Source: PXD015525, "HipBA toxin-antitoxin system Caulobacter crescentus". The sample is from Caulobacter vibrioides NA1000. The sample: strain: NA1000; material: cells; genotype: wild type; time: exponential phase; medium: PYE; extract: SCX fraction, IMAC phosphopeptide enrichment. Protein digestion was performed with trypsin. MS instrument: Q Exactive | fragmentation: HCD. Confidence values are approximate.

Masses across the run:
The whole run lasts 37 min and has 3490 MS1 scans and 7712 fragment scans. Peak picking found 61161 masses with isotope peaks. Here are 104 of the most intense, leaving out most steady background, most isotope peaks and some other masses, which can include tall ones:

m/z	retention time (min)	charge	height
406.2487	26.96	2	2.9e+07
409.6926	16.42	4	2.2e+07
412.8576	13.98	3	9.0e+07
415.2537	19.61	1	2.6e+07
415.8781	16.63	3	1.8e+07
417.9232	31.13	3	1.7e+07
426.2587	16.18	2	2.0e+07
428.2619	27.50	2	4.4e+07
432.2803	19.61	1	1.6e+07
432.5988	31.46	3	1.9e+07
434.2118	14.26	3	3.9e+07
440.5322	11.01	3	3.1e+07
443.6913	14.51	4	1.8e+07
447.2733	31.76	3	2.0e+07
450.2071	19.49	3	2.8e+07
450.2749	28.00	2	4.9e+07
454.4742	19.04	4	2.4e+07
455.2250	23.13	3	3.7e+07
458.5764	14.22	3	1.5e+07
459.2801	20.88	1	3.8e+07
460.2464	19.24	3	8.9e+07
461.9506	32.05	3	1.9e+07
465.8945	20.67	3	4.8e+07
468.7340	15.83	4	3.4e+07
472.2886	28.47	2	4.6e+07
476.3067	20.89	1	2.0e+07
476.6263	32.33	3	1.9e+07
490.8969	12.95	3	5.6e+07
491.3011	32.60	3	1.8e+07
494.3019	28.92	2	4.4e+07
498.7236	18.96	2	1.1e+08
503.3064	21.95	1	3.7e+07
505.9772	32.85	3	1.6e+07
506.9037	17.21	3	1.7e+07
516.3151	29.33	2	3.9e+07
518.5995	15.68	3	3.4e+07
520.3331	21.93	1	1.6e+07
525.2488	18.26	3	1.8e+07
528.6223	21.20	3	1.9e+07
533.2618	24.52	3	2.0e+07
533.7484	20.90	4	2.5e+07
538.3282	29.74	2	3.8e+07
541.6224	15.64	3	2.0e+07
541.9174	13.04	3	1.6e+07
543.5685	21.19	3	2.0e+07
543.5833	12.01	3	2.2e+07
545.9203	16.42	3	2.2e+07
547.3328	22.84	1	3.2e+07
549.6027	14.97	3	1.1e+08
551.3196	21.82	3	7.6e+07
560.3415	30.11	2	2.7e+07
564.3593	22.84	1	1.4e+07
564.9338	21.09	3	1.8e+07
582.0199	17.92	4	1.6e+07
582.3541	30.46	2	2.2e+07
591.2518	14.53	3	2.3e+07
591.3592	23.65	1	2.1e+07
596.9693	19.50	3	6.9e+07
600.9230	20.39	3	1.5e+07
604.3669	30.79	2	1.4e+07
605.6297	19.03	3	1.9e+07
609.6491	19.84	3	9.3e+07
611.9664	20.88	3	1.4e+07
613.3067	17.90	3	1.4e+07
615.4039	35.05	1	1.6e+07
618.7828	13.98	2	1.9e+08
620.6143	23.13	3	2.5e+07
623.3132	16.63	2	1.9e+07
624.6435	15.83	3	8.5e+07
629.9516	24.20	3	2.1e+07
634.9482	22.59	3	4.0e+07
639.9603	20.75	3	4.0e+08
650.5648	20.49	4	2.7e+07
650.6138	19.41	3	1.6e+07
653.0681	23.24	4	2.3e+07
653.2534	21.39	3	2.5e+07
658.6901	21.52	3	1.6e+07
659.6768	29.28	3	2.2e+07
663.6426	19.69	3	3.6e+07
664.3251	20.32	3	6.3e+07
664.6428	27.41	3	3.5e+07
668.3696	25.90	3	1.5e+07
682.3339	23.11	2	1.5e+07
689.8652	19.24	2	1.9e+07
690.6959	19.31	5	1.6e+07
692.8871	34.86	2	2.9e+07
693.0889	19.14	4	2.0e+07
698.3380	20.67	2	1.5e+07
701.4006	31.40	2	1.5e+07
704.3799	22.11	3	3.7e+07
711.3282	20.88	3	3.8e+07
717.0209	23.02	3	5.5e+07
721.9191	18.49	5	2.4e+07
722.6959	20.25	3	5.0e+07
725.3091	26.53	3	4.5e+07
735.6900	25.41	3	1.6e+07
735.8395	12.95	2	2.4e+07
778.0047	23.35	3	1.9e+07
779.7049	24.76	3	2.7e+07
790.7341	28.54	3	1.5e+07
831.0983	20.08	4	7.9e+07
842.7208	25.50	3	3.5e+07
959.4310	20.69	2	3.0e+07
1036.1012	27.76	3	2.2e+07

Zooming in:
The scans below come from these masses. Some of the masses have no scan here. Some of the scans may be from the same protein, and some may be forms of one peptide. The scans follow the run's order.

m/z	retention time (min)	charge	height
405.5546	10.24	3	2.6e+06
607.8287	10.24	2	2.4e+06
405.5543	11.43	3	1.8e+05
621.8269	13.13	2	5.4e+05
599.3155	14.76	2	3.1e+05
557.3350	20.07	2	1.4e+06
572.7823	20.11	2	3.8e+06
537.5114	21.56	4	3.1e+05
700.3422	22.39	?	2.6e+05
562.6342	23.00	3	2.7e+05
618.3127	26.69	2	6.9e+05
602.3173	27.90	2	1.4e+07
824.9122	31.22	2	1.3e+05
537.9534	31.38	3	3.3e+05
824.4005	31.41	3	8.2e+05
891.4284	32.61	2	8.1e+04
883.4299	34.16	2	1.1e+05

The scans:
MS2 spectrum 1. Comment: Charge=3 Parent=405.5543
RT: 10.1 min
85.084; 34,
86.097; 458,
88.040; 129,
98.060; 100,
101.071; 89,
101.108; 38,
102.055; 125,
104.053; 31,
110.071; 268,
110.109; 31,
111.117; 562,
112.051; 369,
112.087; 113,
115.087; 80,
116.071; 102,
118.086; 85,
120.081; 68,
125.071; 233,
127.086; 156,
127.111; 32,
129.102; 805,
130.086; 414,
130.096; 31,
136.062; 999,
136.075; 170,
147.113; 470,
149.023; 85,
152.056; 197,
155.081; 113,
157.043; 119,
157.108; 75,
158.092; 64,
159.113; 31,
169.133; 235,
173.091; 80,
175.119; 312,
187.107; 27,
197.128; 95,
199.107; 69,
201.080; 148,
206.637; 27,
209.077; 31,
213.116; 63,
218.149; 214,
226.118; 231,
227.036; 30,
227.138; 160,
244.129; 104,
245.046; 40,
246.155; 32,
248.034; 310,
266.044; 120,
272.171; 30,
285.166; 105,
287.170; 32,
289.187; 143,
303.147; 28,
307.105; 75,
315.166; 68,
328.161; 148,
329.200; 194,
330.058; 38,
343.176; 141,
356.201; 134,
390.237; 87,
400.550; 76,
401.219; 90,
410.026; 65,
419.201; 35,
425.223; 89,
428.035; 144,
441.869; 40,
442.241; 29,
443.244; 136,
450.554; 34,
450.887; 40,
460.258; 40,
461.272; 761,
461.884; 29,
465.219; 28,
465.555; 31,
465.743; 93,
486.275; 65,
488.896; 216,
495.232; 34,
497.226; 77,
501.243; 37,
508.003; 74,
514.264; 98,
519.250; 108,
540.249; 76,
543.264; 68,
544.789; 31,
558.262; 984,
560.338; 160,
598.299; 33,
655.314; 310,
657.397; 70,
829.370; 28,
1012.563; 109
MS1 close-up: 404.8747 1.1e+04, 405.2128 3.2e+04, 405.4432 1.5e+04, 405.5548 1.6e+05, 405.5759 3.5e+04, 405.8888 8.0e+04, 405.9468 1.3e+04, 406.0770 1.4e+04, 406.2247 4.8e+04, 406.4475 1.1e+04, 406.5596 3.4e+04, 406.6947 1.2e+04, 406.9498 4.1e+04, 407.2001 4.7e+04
Rank 1: RQASDPVATAAK [near certain, 99%]
Interpreted peaks:
mz,ion
147.113,y1
218.149,y2
289.187,y3
390.237,y4
461.272,y5
560.338,y6
657.397,y7
329.200,y7^2
465.743,y10^2
285.166,b2
356.201,b3
558.262,b5
655.314,b6
328.161,b6^2
129.102,y1-H2O
130.086,y1-NH3
187.107,y4-NH3^2
425.223,b4-H2O
213.116,b4-H2O^2
540.249,b5-H2O
226.118,ATA-H2O internal
244.129,ATA internal
315.166,ATAA internal
88.040,immonium D
101.071,immonium Q
101.108,immonium K
112.087,immonium R-NH3

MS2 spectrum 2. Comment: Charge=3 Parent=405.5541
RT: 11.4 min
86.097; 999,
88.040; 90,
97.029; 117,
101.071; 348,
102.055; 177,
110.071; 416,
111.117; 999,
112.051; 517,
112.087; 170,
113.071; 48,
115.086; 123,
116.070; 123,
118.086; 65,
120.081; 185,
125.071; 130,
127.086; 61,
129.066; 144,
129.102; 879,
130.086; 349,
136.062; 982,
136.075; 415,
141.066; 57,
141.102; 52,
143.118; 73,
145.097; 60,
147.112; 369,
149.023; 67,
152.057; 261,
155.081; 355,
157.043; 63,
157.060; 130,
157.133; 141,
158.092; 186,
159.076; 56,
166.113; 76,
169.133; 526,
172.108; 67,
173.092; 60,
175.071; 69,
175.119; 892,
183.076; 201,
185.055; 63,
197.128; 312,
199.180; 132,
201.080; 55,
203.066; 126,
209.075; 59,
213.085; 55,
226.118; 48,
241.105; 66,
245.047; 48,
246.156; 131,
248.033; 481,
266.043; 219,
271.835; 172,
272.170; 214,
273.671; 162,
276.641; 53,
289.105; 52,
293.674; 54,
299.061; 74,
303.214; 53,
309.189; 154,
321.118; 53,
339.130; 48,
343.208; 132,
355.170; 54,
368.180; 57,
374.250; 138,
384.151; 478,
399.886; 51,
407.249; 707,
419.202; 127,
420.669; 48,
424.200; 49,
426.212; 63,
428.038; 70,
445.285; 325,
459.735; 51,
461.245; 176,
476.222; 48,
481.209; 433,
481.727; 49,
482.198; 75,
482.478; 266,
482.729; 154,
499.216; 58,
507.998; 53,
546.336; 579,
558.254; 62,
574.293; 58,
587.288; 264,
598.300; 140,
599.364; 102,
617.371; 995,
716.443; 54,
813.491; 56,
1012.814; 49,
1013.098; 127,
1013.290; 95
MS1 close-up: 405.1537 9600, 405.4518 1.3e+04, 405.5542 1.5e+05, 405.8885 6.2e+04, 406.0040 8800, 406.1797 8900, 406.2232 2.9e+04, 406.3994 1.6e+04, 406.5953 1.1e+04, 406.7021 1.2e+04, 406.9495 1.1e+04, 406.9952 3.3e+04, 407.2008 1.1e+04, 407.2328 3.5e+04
Rank 1: QASDPVATAAKR [near certain, 99%]
Interpreted peaks:
mz,ion
175.119,y1
303.214,y2
374.250,y3
445.285,y4
546.336,y5
273.671,y5^2
617.371,y6
309.189,y6^2
716.443,y7
813.491,y8
407.249,y8^2
499.216,b5
158.092,y1-NH3
599.364,y6-H2O
183.076,b2-NH3
384.151,b4-H2O
101.071,a1
172.108,a2
88.040,immonium D
112.087,immonium R-NH3

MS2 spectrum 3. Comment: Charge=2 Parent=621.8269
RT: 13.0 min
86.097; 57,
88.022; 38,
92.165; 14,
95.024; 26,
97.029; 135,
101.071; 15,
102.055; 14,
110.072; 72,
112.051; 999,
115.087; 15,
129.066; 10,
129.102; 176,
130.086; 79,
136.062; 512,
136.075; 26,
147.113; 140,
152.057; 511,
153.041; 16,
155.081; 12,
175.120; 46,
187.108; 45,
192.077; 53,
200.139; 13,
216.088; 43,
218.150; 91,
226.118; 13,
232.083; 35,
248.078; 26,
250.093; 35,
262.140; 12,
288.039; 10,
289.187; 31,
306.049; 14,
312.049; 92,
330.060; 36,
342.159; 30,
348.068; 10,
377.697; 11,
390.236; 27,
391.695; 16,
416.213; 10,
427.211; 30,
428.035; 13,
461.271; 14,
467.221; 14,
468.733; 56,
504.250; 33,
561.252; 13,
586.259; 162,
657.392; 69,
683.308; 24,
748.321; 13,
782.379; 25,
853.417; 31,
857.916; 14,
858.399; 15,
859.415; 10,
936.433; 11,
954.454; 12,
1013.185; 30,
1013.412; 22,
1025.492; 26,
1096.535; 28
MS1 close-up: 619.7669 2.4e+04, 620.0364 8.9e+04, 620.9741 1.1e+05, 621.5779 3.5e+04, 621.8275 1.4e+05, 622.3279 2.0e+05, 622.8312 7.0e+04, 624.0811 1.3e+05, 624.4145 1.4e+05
Rank 1: [Formyl]-RQASDPVATAAK [toss-up, 50%]; alternatively RQAS[Formyl]DPVATAAK [long shot, 5%]; alternatively another sequence or form [toss-up, 45%]
Same sequence; the site is what is uncertain.
Interpreted peaks, taking the likeliest candidate:
mz,ion
147.113,y1
218.150,y2
289.187,y3
390.236,y4
461.271,y5
657.392,y7
586.259,b5
683.308,b6
342.159,b6^2
782.379,b7
391.695,b7^2
853.417,b8
427.211,b8^2
954.454,b9
1025.492,b10
1096.535,b11
129.102,y1-H2O
130.086,y1-NH3
200.139,y2-H2O
468.733,b9-H2O^2
504.250,b10-H2O^2
101.071,immonium Q

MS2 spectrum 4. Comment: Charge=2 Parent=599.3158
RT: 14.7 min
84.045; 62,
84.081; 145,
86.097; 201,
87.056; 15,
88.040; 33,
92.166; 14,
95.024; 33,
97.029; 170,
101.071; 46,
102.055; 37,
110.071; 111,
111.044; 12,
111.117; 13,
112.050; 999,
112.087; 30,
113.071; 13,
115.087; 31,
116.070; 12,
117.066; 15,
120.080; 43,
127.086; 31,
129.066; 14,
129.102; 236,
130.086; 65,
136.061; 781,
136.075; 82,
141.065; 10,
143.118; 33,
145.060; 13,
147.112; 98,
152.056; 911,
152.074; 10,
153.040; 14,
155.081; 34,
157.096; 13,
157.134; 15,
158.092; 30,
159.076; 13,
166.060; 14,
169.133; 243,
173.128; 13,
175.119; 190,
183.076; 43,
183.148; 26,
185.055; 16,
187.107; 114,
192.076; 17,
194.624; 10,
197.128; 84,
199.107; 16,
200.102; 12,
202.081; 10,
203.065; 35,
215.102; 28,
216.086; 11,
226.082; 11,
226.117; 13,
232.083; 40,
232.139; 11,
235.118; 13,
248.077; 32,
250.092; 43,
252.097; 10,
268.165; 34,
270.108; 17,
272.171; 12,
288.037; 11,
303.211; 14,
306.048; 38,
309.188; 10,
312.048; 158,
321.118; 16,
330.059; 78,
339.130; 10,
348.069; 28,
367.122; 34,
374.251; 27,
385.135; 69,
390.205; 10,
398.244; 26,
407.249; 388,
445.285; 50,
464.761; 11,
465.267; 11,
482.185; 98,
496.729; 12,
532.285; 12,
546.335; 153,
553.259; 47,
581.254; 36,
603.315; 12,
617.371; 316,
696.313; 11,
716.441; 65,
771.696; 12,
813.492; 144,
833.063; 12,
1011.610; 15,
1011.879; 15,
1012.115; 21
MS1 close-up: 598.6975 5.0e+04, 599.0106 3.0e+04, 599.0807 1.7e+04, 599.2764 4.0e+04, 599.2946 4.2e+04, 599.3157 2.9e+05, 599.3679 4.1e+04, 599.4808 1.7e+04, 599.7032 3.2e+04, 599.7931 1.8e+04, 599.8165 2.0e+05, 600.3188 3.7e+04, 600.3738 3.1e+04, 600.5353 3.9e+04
Against scan 2, this peptide measures about 17.02 Da lighter. The peaks in common include that scan's y3, y4, y5, y6, y6^2, y7, y8 and y8^2. Moved by the same mass: that scan's b5 to 482.185.
Rank 1: [Gln->pyro-Glu]-QASDPVATAAKR [near certain, 99%]
Interpreted peaks:
mz,ion
175.119,y1
303.211,y2
374.251,y3
445.285,y4
546.335,y5
617.371,y6
309.188,y6^2
716.441,y7
813.492,y8
407.249,y8^2
464.761,y9^2
183.076,b2
270.108,b3
385.135,b4
482.185,b5
581.254,b6
158.092,y1-NH3
398.244,y8-H2O^2
252.097,b3-H2O
367.122,b4-H2O
84.045,a1
155.081,a2
553.259,a6
268.165,PVA internal
84.081,immonium K-NH3
88.040,immonium D
101.071,immonium Q
112.087,immonium R-NH3
465.267,y9^2 isotope

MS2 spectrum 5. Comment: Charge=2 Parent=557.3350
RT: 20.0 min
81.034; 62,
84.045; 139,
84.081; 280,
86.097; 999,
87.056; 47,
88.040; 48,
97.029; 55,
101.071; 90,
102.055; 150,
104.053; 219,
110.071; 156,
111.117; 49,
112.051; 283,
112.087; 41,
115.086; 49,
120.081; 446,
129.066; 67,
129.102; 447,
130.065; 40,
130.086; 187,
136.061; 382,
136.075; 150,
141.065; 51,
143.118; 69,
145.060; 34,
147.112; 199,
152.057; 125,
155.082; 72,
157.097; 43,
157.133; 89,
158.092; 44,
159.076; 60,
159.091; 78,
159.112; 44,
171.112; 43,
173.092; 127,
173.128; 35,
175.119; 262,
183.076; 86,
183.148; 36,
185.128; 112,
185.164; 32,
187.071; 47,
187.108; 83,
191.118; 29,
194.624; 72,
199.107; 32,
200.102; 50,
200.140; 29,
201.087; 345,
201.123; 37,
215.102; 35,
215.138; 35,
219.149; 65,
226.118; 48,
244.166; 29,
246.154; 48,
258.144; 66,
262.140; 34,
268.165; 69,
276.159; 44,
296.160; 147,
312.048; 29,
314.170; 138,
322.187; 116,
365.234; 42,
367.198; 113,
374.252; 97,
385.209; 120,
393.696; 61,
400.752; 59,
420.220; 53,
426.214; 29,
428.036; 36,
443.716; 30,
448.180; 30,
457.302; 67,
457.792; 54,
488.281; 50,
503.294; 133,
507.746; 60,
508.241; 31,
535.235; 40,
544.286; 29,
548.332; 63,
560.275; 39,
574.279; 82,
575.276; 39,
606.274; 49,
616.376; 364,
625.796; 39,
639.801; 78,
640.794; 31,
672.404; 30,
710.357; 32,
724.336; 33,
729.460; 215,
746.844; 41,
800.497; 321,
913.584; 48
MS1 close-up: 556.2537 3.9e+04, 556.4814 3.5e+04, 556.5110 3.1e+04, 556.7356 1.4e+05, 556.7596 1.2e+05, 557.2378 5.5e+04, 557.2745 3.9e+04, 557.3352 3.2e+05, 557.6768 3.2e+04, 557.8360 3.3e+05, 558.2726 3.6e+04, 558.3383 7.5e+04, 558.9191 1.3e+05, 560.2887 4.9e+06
Rank 1: EAIAILEARK [near certain, 99%]
Interpreted peaks:
mz,ion
147.112,y1
374.252,y3
503.294,y4
616.376,y5
729.460,y6
365.234,y6^2
800.497,y7
400.752,y7^2
913.584,y8
201.087,b2
314.170,b3
385.209,b4
129.102,y1-H2O
130.086,y1-NH3
183.076,b2-H2O
296.160,b3-H2O
367.198,b4-H2O
102.055,a1
173.092,a2
548.332,parent-H2O^2
84.045,immonium E-H2O
84.081,immonium K-NH3
86.097,immonium L/I
112.087,immonium R-NH3

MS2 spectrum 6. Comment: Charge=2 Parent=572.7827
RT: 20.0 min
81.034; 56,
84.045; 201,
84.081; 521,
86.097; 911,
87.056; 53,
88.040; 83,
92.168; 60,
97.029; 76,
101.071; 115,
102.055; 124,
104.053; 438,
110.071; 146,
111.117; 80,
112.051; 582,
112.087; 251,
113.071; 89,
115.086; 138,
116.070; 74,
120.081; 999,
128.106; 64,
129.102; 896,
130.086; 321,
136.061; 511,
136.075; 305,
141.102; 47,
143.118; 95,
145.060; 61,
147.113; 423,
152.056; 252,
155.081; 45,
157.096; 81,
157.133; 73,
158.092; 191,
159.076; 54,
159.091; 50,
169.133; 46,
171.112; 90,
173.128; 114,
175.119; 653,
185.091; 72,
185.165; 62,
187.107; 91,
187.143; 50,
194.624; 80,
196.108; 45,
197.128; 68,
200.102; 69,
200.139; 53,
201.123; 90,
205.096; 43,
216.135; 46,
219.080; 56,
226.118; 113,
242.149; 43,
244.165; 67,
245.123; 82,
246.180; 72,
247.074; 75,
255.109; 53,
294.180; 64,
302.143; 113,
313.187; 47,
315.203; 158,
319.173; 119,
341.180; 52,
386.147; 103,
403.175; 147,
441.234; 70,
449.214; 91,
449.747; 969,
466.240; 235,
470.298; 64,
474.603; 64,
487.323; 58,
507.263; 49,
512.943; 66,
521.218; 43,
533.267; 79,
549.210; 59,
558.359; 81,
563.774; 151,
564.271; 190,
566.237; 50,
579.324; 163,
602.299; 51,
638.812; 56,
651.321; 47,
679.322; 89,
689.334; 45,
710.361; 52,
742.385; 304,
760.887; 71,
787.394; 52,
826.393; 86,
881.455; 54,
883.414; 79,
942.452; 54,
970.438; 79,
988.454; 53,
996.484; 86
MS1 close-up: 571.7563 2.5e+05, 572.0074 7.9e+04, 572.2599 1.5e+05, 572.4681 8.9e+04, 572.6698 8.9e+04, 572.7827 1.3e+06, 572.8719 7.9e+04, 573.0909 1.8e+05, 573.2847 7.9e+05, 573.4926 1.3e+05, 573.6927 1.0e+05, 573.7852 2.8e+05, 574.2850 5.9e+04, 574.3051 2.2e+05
Rank 1: MDRYIFGSR [near certain, 99%]
Interpreted peaks:
mz,ion
175.119,y1
319.173,y3
466.240,y4
579.324,y5
742.385,y6
449.747,y7^2
507.263,y8^2
247.074,b2
403.175,b3
566.237,b4
679.322,b5
826.393,b6
883.414,b7
970.438,b8
158.092,y1-NH3
245.123,y2-NH3
302.143,y3-NH3
449.214,y4-NH3
881.455,y7-NH3
441.234,y7-NH3^2
996.484,y8-NH3
386.147,b3-NH3
549.210,b4-NH3
219.080,a2
942.452,a8
563.774,parent-H2O^2
564.271,parent-NH3^2
145.060,GS internal
205.096,FG internal
86.097,immonium L/I
88.040,immonium D
104.053,immonium M
112.087,immonium R-NH3
120.081,immonium F
136.075,immonium Y

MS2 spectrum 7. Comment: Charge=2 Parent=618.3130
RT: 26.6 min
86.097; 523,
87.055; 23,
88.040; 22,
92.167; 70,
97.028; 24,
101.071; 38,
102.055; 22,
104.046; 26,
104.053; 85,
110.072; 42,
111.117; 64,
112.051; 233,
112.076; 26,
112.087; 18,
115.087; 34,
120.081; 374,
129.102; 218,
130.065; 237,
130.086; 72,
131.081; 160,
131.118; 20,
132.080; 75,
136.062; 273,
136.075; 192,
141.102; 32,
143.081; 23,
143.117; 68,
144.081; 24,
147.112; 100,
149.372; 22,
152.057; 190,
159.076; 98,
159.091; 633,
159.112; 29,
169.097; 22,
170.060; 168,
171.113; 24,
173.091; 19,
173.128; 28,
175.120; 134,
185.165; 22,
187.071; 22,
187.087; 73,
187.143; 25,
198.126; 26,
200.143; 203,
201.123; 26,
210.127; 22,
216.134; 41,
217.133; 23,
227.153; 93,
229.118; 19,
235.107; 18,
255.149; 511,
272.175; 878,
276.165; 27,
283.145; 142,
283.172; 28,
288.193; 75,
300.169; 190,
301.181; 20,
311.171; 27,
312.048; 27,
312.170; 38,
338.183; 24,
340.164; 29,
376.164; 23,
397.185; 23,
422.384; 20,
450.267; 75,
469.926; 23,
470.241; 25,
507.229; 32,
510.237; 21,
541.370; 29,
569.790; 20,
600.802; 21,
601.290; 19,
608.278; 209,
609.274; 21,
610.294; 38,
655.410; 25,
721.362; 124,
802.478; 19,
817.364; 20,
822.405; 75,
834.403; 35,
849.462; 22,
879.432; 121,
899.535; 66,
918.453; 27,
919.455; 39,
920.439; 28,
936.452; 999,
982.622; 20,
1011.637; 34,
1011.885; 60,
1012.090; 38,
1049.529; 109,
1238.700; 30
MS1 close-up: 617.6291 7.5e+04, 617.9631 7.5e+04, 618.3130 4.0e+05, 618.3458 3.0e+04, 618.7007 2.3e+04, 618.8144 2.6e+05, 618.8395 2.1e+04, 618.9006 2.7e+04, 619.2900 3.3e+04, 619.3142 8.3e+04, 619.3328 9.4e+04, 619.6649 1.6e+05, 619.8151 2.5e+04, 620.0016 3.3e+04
Rank 1: WLGGTLTNW[Dioxidation]R [very likely, 90%]
Interpreted peaks:
mz,ion
175.120,y1
507.229,y3
608.278,y4
721.362,y5
822.405,y6
879.432,y7
936.452,y8
1049.529,y9
300.169,b2
376.164,y2-NH3
918.453,y8-H2O
272.175,a2
131.081,GT-CO internal
143.117,LG-CO internal
159.076,GT internal
171.113,LG internal
86.097,immonium L/I
87.055,immonium N
112.087,immonium R-NH3
159.091,immonium W

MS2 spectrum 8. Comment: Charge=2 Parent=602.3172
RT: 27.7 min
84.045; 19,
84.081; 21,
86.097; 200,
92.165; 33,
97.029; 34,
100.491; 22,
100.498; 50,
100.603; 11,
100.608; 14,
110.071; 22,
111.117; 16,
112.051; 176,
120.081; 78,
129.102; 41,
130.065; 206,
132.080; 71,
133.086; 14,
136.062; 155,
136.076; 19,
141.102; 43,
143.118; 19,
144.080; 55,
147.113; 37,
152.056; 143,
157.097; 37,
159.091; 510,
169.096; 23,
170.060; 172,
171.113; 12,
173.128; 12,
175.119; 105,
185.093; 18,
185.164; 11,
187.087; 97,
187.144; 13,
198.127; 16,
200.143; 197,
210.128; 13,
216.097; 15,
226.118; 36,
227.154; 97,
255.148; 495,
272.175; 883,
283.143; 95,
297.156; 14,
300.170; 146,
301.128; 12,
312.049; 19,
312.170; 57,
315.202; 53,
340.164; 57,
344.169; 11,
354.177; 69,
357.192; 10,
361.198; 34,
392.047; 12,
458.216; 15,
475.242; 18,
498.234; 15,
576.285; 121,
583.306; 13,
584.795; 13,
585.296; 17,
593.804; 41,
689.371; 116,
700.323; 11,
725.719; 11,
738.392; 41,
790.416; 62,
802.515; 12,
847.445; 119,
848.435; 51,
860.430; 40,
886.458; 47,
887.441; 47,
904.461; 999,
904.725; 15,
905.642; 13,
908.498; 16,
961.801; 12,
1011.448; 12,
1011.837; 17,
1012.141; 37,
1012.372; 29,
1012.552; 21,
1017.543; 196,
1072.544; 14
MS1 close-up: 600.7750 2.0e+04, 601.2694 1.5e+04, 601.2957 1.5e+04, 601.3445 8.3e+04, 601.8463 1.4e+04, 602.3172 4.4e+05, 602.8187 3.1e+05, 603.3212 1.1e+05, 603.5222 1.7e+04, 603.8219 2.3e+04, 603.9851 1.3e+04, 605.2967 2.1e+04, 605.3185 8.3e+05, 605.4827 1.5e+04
Compared with scan 7, the neutral mass is about 31.99 Da lighter. Shared peaks include scan 7's b2 and y1. Moved by the same mass: that scan's y3 to 475.242, y4 to 576.285, y5 to 689.371, y6 to 790.416, y7 to 847.445.
Rank 1: WLGGTLTNWR [near certain, 99%]
Interpreted peaks:
mz,ion
175.119,y1
361.198,y2
475.242,y3
576.285,y4
689.371,y5
790.416,y6
847.445,y7
904.461,y8
1017.543,y9
300.170,b2
357.192,b3
344.169,y2-NH3
458.216,y3-NH3
886.458,y8-H2O
887.441,y8-NH3
272.175,a2
593.804,parent-NH3^2
143.118,LG-CO internal
171.113,LG internal
216.097,TN internal
301.128,NW internal
86.097,immonium L/I
159.091,immonium W

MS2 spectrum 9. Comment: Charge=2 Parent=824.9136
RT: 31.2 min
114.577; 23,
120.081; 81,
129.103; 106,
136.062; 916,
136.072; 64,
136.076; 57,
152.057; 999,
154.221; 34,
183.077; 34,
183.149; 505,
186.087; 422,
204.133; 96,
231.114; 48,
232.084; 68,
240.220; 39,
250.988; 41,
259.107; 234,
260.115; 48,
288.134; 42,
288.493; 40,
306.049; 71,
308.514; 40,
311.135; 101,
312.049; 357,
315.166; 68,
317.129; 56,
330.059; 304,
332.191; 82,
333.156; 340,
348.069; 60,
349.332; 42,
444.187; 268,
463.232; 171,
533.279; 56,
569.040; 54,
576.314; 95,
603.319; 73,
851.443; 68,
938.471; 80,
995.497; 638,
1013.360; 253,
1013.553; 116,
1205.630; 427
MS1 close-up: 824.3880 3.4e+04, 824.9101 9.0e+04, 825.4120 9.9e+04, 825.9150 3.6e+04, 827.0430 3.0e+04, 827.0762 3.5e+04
Rank 1: [Gln->pyro-Glu]-QFGQPIGSFQLMQGK [near certain, 99%]
Interpreted peaks:
mz,ion
204.133,y2
332.191,y3
463.232,y4
576.314,y5
851.443,y7
938.471,y8
995.497,y9
1205.630,y11
603.319,y11^2
259.107,b2
444.187,b4
129.103,y1-H2O
315.166,y3-NH3
231.114,a2
288.134,a3
317.129,MQG internal
333.156,FGQ internal
120.081,immonium F

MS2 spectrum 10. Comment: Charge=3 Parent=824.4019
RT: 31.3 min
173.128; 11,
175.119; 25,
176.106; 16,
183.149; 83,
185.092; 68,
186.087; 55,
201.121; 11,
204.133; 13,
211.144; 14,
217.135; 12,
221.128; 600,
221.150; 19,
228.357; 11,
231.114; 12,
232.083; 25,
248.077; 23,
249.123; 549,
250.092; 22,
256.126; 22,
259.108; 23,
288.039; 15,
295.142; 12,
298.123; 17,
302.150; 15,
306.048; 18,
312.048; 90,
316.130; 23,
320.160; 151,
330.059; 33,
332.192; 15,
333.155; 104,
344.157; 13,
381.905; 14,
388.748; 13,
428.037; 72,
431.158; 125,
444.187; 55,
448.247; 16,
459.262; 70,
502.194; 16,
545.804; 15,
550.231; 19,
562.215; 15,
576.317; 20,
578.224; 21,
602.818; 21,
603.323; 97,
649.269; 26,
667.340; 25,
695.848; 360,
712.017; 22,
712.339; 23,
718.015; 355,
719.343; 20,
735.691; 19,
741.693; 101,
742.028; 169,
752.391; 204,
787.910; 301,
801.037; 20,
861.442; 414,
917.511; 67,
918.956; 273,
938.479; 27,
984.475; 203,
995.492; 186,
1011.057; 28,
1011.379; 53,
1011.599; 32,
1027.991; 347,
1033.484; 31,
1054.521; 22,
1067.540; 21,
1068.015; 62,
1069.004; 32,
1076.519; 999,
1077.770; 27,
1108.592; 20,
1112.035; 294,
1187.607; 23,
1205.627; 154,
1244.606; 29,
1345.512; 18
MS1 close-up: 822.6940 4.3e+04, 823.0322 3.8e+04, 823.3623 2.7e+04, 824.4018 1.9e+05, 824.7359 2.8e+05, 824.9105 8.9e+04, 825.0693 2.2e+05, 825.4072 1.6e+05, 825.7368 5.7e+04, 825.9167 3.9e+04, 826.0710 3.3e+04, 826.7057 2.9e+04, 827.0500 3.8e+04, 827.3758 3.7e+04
Rank 1: TFAPSMDFALGETADAIRETTAR [near certain, 99%]
Interpreted peaks:
mz,ion
175.119,y1
448.247,y4
917.511,y8
459.262,y8^2
602.818,y11^2
667.340,y12^2
695.848,y13^2
752.391,y14^2
787.910,y15^2
861.442,y16^2
918.956,y17^2
984.475,y18^2
1027.991,y19^2
1076.519,y20^2
718.015,y20^3
1112.035,y21^2
741.693,y21^3
249.123,b2
320.160,b3
1187.607,y11-NH3
231.114,b2-H2O
302.150,b3-H2O
221.128,a2
185.092,PS internal
256.126,APS internal
298.123,PSM-H2O internal
316.130,PSM internal
431.158,PSMD internal
578.224,PSMDF internal
742.028,y21^3 isotope

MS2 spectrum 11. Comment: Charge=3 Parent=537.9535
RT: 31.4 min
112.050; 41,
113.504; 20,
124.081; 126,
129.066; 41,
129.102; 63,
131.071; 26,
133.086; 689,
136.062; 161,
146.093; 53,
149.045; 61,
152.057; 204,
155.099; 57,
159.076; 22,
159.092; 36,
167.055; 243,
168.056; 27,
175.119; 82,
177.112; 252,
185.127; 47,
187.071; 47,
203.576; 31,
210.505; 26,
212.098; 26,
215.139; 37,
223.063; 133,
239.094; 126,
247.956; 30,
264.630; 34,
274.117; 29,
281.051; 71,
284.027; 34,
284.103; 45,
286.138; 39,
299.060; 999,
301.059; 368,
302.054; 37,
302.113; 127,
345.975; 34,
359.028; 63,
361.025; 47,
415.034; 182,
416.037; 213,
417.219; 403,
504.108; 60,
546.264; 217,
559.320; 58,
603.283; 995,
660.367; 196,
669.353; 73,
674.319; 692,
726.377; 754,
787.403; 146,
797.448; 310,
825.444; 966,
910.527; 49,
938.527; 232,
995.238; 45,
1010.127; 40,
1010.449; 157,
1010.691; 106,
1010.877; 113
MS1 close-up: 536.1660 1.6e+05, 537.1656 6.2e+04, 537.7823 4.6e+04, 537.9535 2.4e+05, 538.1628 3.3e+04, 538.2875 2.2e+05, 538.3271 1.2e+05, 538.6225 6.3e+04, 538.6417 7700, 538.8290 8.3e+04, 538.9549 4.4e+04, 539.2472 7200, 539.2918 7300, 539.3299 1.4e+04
Rank 1: [Formyl]-LRELEGVLAGEGQGR [toss-up, 50%]; alternatively another sequence or form [toss-up, 50%]
Interpreted peaks:
mz,ion
175.119,y1
417.219,y4
546.264,y5
603.283,y6
674.319,y7
787.403,y8
669.353,b5
726.377,b6
825.444,b7
938.527,b8
264.630,y5-H2O^2
797.448,a7
910.527,a8
129.066,AG internal
159.076,EG-CO internal
185.127,LA internal
187.071,EG internal
286.138,EGV internal

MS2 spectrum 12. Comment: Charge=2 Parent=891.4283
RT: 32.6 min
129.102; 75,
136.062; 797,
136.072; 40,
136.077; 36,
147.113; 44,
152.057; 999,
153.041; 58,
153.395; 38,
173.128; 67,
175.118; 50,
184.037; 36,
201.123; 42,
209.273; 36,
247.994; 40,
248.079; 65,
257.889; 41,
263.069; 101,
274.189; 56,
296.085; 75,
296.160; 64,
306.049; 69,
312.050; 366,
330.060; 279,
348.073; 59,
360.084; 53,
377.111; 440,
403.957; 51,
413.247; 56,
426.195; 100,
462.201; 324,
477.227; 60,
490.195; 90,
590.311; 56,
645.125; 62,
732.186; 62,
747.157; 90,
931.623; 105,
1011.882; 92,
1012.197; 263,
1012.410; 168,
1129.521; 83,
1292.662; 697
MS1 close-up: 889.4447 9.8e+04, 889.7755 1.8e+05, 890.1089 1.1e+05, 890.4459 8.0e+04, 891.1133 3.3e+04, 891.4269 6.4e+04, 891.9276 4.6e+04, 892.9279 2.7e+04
Rank 1: DM[Oxidation]GGIPDIMFVIDTNK [very likely, 90%]
Interpreted peaks:
mz,ion
147.113,y1
477.227,y4
590.311,y5
1292.662,y11
263.069,b2
377.111,b4
490.195,b5
129.102,y1-H2O
426.195,b5-CH4SO
462.201,a5

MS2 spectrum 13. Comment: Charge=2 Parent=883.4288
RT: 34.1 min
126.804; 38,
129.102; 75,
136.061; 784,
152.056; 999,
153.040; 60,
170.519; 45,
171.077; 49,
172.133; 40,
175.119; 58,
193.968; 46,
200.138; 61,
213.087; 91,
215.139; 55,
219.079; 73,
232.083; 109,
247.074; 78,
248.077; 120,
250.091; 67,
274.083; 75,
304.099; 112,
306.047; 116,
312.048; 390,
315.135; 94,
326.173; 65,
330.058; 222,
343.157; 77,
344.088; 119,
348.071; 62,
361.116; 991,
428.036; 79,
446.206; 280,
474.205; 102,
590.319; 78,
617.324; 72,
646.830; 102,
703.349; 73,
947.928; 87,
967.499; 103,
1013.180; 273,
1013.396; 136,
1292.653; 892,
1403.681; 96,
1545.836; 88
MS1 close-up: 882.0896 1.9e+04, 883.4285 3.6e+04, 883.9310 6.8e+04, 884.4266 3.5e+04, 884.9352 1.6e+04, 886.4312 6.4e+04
Compared with scan 12, this peptide measures about 16.00 Da lighter. Shared peaks include scan 12's y5 and y11. Moved by the same mass: scan 12's b2 to 247.074, b4 to 361.116, b5 to 474.205.
Rank 1: DMGGIPDIMFVIDTNK [very likely, 90%]
Interpreted peaks:
mz,ion
590.319,y5
967.499,y8
1292.653,y11
646.830,y11^2
247.074,b2
304.099,b3
361.116,b4
474.205,b5
129.102,y1-H2O
219.079,a2
446.206,a5
326.173,IPD internal
703.349,PDIMFV internal

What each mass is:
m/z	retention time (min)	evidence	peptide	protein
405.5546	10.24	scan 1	RQASDPVATAAK	rpsB
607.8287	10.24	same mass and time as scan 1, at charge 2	RQASDPVATAAK	rpsB
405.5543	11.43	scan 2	QASDPVATAAKR	rpsB
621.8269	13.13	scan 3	[Formyl]-RQASDPVATAAK (only a guess)	rpsB, if the peptide is right
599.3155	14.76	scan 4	[Gln->pyro-Glu]-QASDPVATAAKR	rpsB
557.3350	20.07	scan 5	EAIAILEARK	rpsB
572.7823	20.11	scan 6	MDRYIFGSR	rpsB
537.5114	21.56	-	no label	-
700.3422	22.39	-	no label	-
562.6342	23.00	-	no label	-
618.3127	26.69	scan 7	WLGGTLTNW[Dioxidation]R	rpsB
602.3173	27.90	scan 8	WLGGTLTNWR	rpsB
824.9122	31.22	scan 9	[Gln->pyro-Glu]-QFGQPIGSFQLMQGK	Isovaleryl-CoA dehydrogenase, mitochondrial (A0A0H3C9D3)
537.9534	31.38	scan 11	[Formyl]-LRELEGVLAGEGQGR (uncertain)	rpsB, if the peptide is right
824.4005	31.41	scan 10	TFAPSMDFALGETADAIRETTAR	Isovaleryl-CoA dehydrogenase, mitochondrial (A0A0H3C9D3)
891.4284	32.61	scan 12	DM[Oxidation]GGIPDIMFVIDTNK	rpsB
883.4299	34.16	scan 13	DMGGIPDIMFVIDTNK	rpsB

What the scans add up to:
- Scans 1, 2, 4, 5, 6, 7, 8, 12 and 13: 6 peptides of Small ribosomal subunit protein uS2 (rpsB, B8GWS3). These scans cover residues 29-37, 76-88, 98-107 and 154-179 of its 268 residues. Scans 3 and 11 may belong here too.
- Scans 9 and 10: 2 peptides of Isovaleryl-CoA dehydrogenase, mitochondrial (CCNA_02254, A0A0H3C9D3). These scans cover residues 4-26 and 276-290 of its 386 residues.